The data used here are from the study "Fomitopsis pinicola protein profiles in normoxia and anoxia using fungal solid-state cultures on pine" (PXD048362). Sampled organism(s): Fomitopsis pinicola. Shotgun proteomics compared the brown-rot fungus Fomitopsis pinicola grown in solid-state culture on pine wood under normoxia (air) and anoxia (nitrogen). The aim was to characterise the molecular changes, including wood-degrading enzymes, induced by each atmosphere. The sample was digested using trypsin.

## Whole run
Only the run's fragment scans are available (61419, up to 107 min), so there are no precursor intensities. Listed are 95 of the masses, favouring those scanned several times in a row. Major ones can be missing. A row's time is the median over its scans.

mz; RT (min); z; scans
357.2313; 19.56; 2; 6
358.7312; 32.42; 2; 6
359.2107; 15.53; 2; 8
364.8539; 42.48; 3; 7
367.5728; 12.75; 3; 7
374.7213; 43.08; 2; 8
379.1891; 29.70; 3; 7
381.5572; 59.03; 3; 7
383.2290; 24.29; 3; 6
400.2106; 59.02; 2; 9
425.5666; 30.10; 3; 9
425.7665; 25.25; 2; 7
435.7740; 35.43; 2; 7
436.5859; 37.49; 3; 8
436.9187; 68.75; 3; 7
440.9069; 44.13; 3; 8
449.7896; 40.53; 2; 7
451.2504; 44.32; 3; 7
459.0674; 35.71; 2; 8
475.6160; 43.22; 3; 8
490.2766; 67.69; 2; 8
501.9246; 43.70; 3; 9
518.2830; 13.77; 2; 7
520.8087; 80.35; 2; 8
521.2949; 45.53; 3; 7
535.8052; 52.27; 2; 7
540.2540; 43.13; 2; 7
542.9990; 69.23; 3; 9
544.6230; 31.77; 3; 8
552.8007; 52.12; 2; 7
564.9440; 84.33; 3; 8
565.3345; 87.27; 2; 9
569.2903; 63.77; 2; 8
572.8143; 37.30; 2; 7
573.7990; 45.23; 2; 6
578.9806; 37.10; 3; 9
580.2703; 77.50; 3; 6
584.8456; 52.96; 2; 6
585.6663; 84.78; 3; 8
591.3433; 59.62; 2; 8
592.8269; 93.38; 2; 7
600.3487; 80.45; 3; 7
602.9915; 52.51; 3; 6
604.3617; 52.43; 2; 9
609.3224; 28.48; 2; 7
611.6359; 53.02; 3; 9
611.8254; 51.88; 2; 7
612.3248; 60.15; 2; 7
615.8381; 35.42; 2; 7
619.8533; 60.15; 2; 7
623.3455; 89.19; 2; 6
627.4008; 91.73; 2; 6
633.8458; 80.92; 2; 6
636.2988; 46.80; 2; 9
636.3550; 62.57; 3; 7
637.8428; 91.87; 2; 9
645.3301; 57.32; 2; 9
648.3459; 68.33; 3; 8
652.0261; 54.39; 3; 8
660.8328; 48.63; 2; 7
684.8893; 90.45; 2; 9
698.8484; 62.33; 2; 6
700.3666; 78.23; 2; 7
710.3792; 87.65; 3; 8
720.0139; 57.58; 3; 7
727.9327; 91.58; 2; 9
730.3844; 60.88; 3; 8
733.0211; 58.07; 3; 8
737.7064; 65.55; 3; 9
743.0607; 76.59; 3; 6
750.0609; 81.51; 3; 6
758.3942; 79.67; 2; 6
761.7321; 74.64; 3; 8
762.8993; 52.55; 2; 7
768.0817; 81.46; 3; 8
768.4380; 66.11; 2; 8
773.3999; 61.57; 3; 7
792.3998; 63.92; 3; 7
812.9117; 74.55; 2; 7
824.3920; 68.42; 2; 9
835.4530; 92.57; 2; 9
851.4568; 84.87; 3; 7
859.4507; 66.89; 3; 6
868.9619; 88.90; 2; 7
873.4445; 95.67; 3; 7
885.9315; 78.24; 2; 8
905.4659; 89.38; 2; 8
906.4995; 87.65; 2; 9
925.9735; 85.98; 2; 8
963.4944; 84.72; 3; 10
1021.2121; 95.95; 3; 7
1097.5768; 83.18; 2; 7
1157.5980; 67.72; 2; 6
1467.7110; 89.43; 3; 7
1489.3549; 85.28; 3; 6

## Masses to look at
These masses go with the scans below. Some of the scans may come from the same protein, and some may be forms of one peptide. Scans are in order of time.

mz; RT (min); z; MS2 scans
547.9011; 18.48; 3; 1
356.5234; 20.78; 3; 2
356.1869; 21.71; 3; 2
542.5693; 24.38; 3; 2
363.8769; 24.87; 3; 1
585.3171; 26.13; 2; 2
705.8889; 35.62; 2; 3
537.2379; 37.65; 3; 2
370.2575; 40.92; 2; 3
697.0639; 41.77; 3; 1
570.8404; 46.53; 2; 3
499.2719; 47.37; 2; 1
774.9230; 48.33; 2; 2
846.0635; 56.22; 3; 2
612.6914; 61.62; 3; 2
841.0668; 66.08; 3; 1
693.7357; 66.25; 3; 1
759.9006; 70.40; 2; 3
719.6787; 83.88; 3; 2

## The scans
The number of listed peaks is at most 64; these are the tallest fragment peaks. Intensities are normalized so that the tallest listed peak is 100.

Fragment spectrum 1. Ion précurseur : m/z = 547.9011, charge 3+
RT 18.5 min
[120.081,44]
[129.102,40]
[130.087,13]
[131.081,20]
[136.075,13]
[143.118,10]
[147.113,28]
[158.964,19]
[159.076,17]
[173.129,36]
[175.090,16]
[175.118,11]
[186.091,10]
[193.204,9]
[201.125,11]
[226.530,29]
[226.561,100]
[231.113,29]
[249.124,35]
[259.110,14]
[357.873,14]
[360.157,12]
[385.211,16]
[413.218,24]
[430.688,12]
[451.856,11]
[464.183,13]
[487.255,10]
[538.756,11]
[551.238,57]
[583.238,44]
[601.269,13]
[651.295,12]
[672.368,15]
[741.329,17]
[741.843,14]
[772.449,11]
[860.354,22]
Peak labels: 147.11 y1, 551.24 y4, 860.35 y7, 430.69 y7++, 583.24 y10++, 129.10 y1-H2O, 130.09 y1-NH3, 487.26 y4-CH4SO, 259.11 b2-H2O, 360.16 b3-H2O, 249.12 a2, 120.08 immonium F
Matches: {"EFTVSAM[Oxidation]HGDM[Oxidation]EQK": "90%"}

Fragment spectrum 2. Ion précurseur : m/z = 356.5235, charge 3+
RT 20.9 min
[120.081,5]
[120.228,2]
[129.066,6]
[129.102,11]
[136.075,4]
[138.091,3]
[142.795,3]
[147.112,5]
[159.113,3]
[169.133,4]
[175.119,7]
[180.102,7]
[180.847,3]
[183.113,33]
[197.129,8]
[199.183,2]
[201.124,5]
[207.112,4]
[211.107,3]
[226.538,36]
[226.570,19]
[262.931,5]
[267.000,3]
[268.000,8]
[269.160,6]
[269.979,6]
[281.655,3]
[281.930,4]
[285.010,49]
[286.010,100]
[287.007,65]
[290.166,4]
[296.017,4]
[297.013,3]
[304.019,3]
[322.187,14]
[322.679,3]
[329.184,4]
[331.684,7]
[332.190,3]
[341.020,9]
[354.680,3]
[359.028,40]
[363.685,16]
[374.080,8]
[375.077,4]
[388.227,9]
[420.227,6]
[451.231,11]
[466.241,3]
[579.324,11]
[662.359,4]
Peak labels: 175.12 y1, 322.19 y2, 451.23 y3, 579.32 y4, 290.17 y4++, 363.69 y5++, 420.23 y6++, 281.66 y4-NH3++, 662.36 y5-CH4SO, 331.68 y5-CH4SO++, 354.68 y5-H2O++, 388.23 y6-CH4SO++, 211.11 b2-H2O, 201.12 a2, 120.08 immonium F
Matches: {"EVLM[Oxidation]KEFR": "90%"}

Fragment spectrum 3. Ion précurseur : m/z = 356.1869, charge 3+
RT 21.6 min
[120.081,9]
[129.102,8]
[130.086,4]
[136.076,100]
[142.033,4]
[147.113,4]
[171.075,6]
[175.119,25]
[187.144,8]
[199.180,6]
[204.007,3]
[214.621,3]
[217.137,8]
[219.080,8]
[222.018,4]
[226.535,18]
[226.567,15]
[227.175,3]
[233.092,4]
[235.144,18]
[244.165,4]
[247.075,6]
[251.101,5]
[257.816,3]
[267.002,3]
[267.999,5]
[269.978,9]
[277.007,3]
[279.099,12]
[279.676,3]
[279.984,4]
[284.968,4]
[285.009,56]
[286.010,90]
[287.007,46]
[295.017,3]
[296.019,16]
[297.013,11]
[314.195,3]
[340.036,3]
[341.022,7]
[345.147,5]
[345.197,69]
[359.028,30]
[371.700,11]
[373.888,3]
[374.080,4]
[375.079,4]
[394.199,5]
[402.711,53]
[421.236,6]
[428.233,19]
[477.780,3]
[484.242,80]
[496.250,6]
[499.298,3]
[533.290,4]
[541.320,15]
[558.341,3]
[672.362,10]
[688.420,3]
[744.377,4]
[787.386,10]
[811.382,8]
Peak labels: 175.12 y1, 558.34 y4, 279.68 y4++, 345.20 y5++, 402.71 y6++, 484.24 y7++, 314.20 y2-NH3, 428.23 y3-NH3, 214.62 y3-NH3++, 541.32 y4-NH3, 672.36 y5-NH3, 787.39 y6-NH3, 394.20 y6-NH3++, 235.14 a2, 219.08 internal DM-CO, 247.08 internal DM, 251.10 internal YD-CO, 279.10 internal YD, 136.08 immonium Y
Matches: {"VYDMINRR": "99%"}

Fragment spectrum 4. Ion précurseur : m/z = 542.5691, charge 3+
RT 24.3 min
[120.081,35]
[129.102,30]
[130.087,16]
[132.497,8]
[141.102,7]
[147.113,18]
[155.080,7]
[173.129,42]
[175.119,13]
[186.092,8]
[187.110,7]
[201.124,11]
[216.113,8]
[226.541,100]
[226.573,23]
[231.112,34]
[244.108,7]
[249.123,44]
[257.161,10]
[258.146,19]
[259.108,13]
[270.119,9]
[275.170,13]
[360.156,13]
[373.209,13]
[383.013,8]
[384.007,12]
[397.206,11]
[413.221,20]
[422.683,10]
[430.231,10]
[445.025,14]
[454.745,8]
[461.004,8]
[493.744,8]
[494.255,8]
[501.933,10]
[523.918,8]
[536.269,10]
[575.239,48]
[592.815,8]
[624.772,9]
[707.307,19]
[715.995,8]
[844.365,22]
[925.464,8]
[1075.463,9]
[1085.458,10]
Against scan 1, the neutral mass is about 16.00 Da lighter. Shared peaks include that scan's y1. Moved by the same mass, divided by the ion's charge: that scan's y7 to 844.37, y7++ to 422.68, y10++ to 575.24.
Peak labels: 147.11 y1, 275.17 y2, 707.31 y6, 844.37 y7, 422.68 y7++, 575.24 y10++, 624.77 y11++, 129.10 y1-H2O, 130.09 y1-NH3, 257.16 y2-H2O, 258.15 y2-NH3, 259.11 b2-H2O, 360.16 b3-H2O, 249.12 a2, 120.08 immonium F
Matches: {"EFTVSAM[Oxidation]HGDMEQK": "90%"}

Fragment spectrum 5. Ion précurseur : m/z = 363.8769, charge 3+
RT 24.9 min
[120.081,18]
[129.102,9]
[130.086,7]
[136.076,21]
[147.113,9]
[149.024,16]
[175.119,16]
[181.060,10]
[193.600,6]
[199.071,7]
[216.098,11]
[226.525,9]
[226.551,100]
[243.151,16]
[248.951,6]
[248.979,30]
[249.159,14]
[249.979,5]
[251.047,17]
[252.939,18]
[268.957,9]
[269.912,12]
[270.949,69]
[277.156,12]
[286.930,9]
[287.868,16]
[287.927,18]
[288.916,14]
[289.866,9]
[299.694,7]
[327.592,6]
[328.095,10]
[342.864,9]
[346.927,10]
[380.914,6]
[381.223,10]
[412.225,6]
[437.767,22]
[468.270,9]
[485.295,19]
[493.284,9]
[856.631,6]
Peak labels: 175.12 y1, 485.30 y4, 243.15 y4++, 299.69 y5++, 381.22 y6++, 437.77 y7++, 216.10 b2, 468.27 y4-NH3, 493.28 y8-NH3++, 199.07 b2-NH3, 136.08 immonium Y
Matches: {"SQLYIPGRR": "99%"}

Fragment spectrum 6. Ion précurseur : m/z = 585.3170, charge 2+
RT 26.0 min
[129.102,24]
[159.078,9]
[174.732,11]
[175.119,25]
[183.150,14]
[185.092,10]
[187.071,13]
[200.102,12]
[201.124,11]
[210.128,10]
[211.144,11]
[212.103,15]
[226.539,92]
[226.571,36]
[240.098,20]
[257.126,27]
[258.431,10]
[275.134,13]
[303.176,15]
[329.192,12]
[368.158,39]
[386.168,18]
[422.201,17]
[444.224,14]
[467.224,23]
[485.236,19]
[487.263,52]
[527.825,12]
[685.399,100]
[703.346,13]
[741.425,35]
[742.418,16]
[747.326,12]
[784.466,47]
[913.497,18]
Peak labels: 175.12 y1, 329.19 y3, 487.26 y5, 685.40 y7, 784.47 y8, 187.07 b2, 386.17 b4, 485.24 b5, 240.10 b3-H2O, 368.16 b4-H2O, 467.22 b5-H2O, 159.08 a2, 200.10 internal AQ, 257.13 internal GAQ
Matches: {"EGAQVVVGTPGR": "99%"}

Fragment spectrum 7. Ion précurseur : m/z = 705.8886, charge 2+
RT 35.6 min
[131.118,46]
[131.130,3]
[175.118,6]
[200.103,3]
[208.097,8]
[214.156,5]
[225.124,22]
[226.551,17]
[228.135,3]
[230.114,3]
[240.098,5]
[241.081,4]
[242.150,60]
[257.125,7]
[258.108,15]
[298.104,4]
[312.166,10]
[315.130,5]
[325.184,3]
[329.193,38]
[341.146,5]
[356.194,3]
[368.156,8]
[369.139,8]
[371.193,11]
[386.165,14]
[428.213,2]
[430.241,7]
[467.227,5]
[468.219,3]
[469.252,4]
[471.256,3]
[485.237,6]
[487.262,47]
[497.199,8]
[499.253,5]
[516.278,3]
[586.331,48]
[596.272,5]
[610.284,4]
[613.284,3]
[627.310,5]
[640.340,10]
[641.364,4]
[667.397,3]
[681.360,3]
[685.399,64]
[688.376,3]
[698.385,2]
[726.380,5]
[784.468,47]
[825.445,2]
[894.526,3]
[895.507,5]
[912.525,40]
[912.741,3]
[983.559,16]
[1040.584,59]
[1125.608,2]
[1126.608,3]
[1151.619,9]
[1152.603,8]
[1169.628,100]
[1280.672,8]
Relative to scan 6, this peptide measures about 241.14 Da heavier. The peaks in common include scan 6's y1, y3, y5, y7 and y8. Moved by the same mass: that scan's b2 to 428.21 (b4 here), b4 to 627.31 (b6 here), b5 to 726.38 (b7 here).
Peak labels: 175.12 y1, 329.19 y3, 430.24 y4, 487.26 y5, 586.33 y6, 685.40 y7, 784.47 y8, 912.53 y9, 983.56 y10, 1040.58 y11, 1169.63 y12, 242.15 b2, 371.19 b3, 428.21 b4, 499.25 b5, 627.31 b6, 726.38 b7, 825.45 b8, 312.17 y3-NH3, 469.25 y5-H2O, 895.51 y9-NH3, 1151.62 y12-H2O, 1152.60 y12-NH3, 640.34 y13-H2O++, 225.12 b2-NH3, 610.28 b6-NH3, 214.16 a2, 471.26 a5, 698.39 a7, 200.10 internal AQ, 228.14 internal QV, 230.11 internal QE-CO, 240.10 internal QE-H2O, 257.13 internal GAQ, 258.11 internal QE, 315.13 internal QEG, 356.19 internal GAQV, 386.17 internal QEGA
Matches: {"LQEGAQVVVGTPGR": "99%"}

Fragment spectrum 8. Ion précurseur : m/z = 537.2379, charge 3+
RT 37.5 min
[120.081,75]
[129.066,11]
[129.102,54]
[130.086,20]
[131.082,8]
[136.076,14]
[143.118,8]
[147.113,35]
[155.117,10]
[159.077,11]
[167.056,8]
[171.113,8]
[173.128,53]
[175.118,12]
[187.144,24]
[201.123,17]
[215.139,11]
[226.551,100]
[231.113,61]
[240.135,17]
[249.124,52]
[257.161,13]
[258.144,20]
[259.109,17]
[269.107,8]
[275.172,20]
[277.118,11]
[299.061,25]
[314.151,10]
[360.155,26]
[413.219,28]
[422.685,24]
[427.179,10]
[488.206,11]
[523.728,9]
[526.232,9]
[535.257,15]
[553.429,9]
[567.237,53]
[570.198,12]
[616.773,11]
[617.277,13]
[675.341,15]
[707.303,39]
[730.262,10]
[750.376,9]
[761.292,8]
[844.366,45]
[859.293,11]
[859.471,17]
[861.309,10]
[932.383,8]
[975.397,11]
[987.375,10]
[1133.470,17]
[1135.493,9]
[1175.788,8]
Against scan 4, the neutral mass is about 15.99 Da lighter. Shared peaks include scan 4's y1, y2, y6, y7 and y7++. Shifted by that mass, divided by the ion's charge: that scan's y10++ to 567.24, y11++ to 616.77.
Peak labels: 147.11 y1, 275.17 y2, 535.26 y4, 707.30 y6, 844.37 y7, 422.69 y7++, 975.40 y8, 488.21 y8++, 523.73 y9++, 1133.47 y10, 567.24 y10++, 616.77 y11++, 277.12 b2, 129.10 y1-H2O, 130.09 y1-NH3, 257.16 y2-H2O, 258.14 y2-NH3, 259.11 b2-H2O, 360.16 b3-H2O, 249.12 a2, 131.08 internal SA-CO, 159.08 internal SA, 173.13 internal TV-CO, 201.12 internal TV, 269.11 internal MH, 427.18 internal SAMH, 120.08 immonium F, 617.28 y11++ isotope
Matches: {"EFTVSAMHGDMEQK": "99%"}

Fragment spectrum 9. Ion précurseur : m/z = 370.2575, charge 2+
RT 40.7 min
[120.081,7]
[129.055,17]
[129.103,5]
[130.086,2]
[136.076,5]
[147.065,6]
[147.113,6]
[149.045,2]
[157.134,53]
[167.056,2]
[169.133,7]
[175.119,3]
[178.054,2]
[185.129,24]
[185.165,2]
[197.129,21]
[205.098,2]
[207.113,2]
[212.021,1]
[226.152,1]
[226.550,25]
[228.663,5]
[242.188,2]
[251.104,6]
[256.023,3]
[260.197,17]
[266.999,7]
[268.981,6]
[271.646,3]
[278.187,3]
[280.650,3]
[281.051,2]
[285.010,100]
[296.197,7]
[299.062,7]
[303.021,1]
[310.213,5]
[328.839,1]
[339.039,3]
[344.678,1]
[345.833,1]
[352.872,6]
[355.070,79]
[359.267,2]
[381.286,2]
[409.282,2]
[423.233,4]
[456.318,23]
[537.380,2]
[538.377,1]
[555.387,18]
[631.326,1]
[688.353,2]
Peak labels: 147.11 y1, 260.20 y2, 359.27 y3, 456.32 y4, 228.66 y4++, 555.39 y5, 185.13 b2, 129.10 y1-H2O, 130.09 y1-NH3, 242.19 y2-H2O, 157.13 a2, 296.20 internal VPV, 310.21 internal IVP, 409.28 internal IVPV
Matches: {"AIVPVIK": "98%"}

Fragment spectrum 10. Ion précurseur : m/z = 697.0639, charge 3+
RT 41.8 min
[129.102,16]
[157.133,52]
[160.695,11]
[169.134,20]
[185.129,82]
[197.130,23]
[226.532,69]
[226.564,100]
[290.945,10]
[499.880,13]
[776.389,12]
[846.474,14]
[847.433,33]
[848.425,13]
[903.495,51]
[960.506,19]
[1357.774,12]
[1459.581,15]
Peak labels: 776.39 y8, 847.43 y9, 960.51 y10, 903.50 y18++, 185.13 b2, 129.10 y1-H2O, 157.13 a2, 169.13 internal VP-CO, 197.13 internal VP
Matches: {"AIVPVIKGHDVIAQAQSGTGK": "90%"}

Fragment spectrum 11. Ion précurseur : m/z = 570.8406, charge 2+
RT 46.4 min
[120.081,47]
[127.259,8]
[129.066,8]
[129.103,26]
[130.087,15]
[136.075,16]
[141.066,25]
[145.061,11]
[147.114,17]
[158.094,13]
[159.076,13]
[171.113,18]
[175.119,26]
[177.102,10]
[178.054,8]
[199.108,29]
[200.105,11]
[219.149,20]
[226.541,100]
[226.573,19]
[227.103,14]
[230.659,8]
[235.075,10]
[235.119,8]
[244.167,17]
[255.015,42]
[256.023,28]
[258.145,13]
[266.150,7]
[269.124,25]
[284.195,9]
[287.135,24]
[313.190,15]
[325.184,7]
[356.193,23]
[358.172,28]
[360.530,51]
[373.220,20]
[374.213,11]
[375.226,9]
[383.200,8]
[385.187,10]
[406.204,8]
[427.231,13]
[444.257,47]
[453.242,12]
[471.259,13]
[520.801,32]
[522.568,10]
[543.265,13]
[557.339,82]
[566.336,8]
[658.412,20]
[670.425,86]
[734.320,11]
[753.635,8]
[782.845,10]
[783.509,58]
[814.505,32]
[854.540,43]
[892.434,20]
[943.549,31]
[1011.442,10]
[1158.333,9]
Peak labels: 175.12 y1, 373.22 y3, 444.26 y4, 557.34 y5, 670.43 y6, 783.51 y7, 854.54 y8, 159.08 b2, 287.14 b3, 358.17 b4, 471.26 b5, 158.09 y1-NH3, 356.19 y3-NH3, 427.23 y4-NH3, 141.07 b2-H2O, 269.12 b3-H2O, 453.24 b5-H2O, 566.34 b6-H2O
Matches: {"GTQALILAPTR": "99%"}
Likely interfering peptide: TPEGVVLAVEK (2+, m/z 571.33): 147.11 y1, 199.11 b2, 375.23 y3, 658.41 y6, 814.51 y8, 943.55 y9

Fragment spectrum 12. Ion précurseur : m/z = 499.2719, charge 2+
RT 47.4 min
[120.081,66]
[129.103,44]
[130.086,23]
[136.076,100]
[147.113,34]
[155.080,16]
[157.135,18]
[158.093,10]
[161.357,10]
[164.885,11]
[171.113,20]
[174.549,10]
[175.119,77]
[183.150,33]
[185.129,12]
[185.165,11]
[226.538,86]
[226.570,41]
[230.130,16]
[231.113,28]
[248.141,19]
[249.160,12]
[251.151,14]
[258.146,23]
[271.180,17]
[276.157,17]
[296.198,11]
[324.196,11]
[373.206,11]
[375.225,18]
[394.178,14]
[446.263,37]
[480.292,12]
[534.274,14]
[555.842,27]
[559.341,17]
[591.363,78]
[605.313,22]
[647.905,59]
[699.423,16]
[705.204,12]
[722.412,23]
Peak labels: 147.11 y1, 276.16 y2, 375.23 y3, 446.26 y4, 722.41 y6, 129.10 y1-H2O, 130.09 y1-NH3, 258.15 y2-H2O, 534.27 b4-H2O, 605.31 b5-H2O, 248.14 a2, 120.08 immonium F, 136.08 immonium Y
Matches: {"QFYIAVEK": "98%"}

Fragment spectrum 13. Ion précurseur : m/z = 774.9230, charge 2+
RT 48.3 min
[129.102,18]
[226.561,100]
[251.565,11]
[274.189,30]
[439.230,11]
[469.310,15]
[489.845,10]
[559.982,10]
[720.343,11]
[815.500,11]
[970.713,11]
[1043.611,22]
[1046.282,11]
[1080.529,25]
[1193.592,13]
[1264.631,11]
Peak labels: 274.19 y2, 720.34 y6, 1080.53 y9, 1193.59 y10, 1264.63 y11, 469.31 b5
Matches: {"KGVAINFVTTEDVR": "90%"}

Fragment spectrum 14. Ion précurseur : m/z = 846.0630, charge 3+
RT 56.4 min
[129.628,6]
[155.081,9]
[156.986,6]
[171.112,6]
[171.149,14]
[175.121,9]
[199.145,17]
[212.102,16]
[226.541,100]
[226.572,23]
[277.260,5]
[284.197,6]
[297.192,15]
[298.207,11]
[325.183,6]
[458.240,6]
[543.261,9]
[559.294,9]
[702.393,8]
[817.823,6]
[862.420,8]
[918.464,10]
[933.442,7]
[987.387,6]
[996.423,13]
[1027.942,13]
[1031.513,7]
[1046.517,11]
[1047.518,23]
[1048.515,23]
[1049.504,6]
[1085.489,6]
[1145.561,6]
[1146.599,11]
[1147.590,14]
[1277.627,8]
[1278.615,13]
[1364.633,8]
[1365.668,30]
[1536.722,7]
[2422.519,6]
Peak labels: 175.12 y1, 702.39 y7, 862.42 y8, 933.44 y9, 1027.94 y18++, 199.15 b2, 298.21 b3, 171.15 a2
Matches: {"VVVALGDYM[Oxidation]NVEC[Carbamidomethyl]HAC[Carbamidomethyl]VGGTNVR": "90%"}

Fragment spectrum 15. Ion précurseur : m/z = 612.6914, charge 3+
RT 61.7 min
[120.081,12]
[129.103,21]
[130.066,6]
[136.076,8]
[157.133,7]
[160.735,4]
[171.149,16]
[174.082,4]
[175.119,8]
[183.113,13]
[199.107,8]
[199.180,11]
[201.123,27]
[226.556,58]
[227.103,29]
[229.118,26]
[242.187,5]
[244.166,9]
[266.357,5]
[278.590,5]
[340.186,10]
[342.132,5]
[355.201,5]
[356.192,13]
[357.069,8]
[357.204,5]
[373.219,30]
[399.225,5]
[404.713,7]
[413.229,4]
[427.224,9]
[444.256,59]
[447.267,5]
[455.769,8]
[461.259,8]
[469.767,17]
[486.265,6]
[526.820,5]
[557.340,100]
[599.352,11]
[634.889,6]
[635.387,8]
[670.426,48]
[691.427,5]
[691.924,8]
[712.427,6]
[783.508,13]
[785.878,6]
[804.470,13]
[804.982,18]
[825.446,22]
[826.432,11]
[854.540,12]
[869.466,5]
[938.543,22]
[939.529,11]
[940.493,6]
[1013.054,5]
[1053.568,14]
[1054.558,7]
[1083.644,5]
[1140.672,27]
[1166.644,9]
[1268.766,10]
Compared with scan 11, this peptide measures about 695.39 Da heavier. Recurring here: scan 11's y1, y3, y4, y5, y6, y7 and y8. Shifted by that mass: that scan's b4 to 1053.57 (b10 here), b5 to 1166.64 (b11 here).
Peak labels: 175.12 y1, 373.22 y3, 444.26 y4, 557.34 y5, 670.43 y6, 783.51 y7, 854.54 y8, 1083.64 y10, 1140.67 y11, 1268.77 y12, 634.89 y12++, 691.43 y13++, 804.47 y15++, 229.12 b2, 1053.57 b10, 1166.64 b11, 356.19 y3-NH3, 427.22 y4-NH3, 340.19 b6-NH3++, 201.12 a2, 199.11 internal PT, 227.10 internal PE, 242.19 internal IK, 342.13 internal DPE, 635.39 y12++ isotope, 691.92 y13++ isotope
Matches: {"IDPEIKGTQALILAPTR": "99%"}

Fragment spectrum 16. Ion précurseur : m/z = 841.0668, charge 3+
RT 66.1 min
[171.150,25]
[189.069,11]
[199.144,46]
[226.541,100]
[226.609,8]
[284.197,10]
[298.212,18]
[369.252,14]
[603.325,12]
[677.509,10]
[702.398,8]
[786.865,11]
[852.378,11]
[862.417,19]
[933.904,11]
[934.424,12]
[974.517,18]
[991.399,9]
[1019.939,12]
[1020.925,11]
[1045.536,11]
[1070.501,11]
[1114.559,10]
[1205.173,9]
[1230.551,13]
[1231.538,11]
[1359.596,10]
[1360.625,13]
Peak labels: 603.33 y6, 702.40 y7, 862.42 y8, 1070.50 y10, 1230.55 y11, 1359.60 y12, 786.87 y14++, 852.38 y15++, 933.90 y16++, 1019.94 y18++, 199.14 b2, 298.21 b3, 369.25 b4, 171.15 a2, 284.20 internal VAL
Matches: {"VVVALGDYMNVEC[Carbamidomethyl]HAC[Carbamidomethyl]VGGTNVR via the M+1 peak": "99%"}

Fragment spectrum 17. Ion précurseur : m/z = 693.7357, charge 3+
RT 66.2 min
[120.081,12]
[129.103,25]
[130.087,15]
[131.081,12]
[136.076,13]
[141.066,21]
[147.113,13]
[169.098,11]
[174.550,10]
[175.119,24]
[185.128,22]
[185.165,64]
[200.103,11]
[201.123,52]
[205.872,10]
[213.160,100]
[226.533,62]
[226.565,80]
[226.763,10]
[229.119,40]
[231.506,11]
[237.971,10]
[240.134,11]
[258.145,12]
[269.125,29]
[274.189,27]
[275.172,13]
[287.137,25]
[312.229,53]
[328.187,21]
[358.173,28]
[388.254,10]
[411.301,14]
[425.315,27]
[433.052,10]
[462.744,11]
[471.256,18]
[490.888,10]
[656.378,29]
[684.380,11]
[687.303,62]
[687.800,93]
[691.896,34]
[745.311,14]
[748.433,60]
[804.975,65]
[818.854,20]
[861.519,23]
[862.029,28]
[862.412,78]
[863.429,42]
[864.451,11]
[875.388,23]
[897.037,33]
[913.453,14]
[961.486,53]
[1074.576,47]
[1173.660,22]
Compared with scan 11, this peptide measures about 938.52 Da heavier. Recurring here: that scan's b3, b4 and b5.
Peak labels: 147.11 y1, 275.17 y2, 388.25 y3, 656.38 y11++, 691.90 y12++, 748.43 y13++, 804.98 y14++, 861.52 y15++, 897.04 y16++, 287.14 b3, 358.17 b4, 471.26 b5, 129.10 y1-H2O, 130.09 y1-NH3, 258.15 y2-NH3, 141.07 b2-H2O, 269.13 b3-H2O, 131.08 a2
Matches: {"GTQALILAPTRELAQQIQK": "99%"}

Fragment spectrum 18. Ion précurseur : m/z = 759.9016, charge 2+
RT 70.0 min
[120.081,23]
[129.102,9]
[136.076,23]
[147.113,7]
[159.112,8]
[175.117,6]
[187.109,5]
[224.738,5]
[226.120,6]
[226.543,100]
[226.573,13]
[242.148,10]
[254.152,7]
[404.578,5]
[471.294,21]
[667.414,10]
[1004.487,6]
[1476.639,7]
Peak labels: 147.11 y1, 471.29 y5, 667.41 y7, 242.15 b3, 129.10 y1-H2O, 254.15 internal VPG, 120.08 immonium F, 136.08 immonium Y
Matches: {"AGLQGFYDPVPGVAK": "90%"}

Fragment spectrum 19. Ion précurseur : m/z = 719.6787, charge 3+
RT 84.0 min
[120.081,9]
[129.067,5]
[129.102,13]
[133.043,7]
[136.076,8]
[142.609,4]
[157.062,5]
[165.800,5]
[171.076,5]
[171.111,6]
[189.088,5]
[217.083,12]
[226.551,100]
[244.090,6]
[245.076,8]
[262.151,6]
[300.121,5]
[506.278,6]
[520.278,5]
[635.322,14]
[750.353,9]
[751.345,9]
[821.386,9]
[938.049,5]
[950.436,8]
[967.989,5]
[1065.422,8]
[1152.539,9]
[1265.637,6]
Peak labels: 262.15 y2, 506.28 y4, 635.32 y5, 750.35 y6, 821.39 y7, 950.44 y8, 217.08 b2, 300.12 b3-H2O, 189.09 a2, 120.08 immonium F, 133.04 immonium C(cam)
Matches: {"TDTIKIFC[Carbamidomethyl]LDEADEMLSR": "90%"}

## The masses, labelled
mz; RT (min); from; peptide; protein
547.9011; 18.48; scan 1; EFTVSAM[Oxidation]HGDM[Oxidation]EQK; ATP-dependent RNA helicase eIF4A (A0A165RZL3)
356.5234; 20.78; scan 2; EVLM[Oxidation]KEFR; ATP-dependent RNA helicase eIF4A (A0A165RZL3)
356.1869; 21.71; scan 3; VYDMINRR; ATP-dependent RNA helicase eIF4A (A0A165RZL3)
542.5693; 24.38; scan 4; EFTVSAM[Oxidation]HGDMEQK; ATP-dependent RNA helicase eIF4A (A0A165RZL3)
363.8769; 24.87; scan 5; SQLYIPGRR; J domain-containing protein (S8E203)
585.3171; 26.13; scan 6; EGAQVVVGTPGR; ATP-dependent RNA helicase eIF4A (A0A165RZL3)
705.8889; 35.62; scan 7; LQEGAQVVVGTPGR; ATP-dependent RNA helicase eIF4A (A0A165RZL3)
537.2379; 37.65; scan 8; EFTVSAMHGDMEQK; ATP-dependent RNA helicase eIF4A (A0A165RZL3)
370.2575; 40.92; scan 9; AIVPVIK; ATP-dependent RNA helicase eIF4A (A0A165RZL3)
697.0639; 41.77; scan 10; AIVPVIKGHDVIAQAQSGTGK; ATP-dependent RNA helicase eIF4A (A0A165RZL3)
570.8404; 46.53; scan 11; GTQALILAPTR; ATP-dependent RNA helicase eIF4A (A0A165RZL3)
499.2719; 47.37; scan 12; QFYIAVEK; ATP-dependent RNA helicase eIF4A (A0A165RZL3)
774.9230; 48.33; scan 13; KGVAINFVTTEDVR; ATP-dependent RNA helicase eIF4A (A0A165RZL3)
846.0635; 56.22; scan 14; VVVALGDYM[Oxidation]NVEC[Carbamidomethyl]HAC[Carbamidomethyl]VGGTNVR; ATP-dependent RNA helicase eIF4A (A0A165RZL3)
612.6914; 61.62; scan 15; IDPEIKGTQALILAPTR; ATP-dependent RNA helicase eIF4A (A0A165RZL3)
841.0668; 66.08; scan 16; VVVALGDYMNVEC[Carbamidomethyl]HAC[Carbamidomethyl]VGGTNVR via the M+1 peak; ATP-dependent RNA helicase eIF4A (A0A165RZL3)
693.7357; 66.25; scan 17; GTQALILAPTRELAQQIQK; ATP-dependent RNA helicase eIF4A (A0A165RZL3)
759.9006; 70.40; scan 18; AGLQGFYDPVPGVAK; J domain-containing protein (S8E203)
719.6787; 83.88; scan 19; TDTIKIFC[Carbamidomethyl]LDEADEMLSR; ATP-dependent RNA helicase eIF4A (A0A165RZL3)

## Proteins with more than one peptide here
- Scans 1, 2, 3, 4, 6, 7, 8, 9, 10, 11, 12, 13, 14, 15, 16, 17 and 19: 14 peptides of ATP-dependent RNA helicase eIF4A (DAEQUDRAFT_707245, A0A165RZL3, Daedalea quercina). These scans cover residues 54-74, 86-133, 139-160, 164-181, 239-246, 287-300, 303-310 and 360-373 of its 397 residues.
- Scans 5 and 18: 2 peptides of J domain-containing protein (FOMPIDRAFT_160083, S8E203, Fomitopsis schrenkii). These scans cover residues 548-556 and 559-573 of its 606 residues.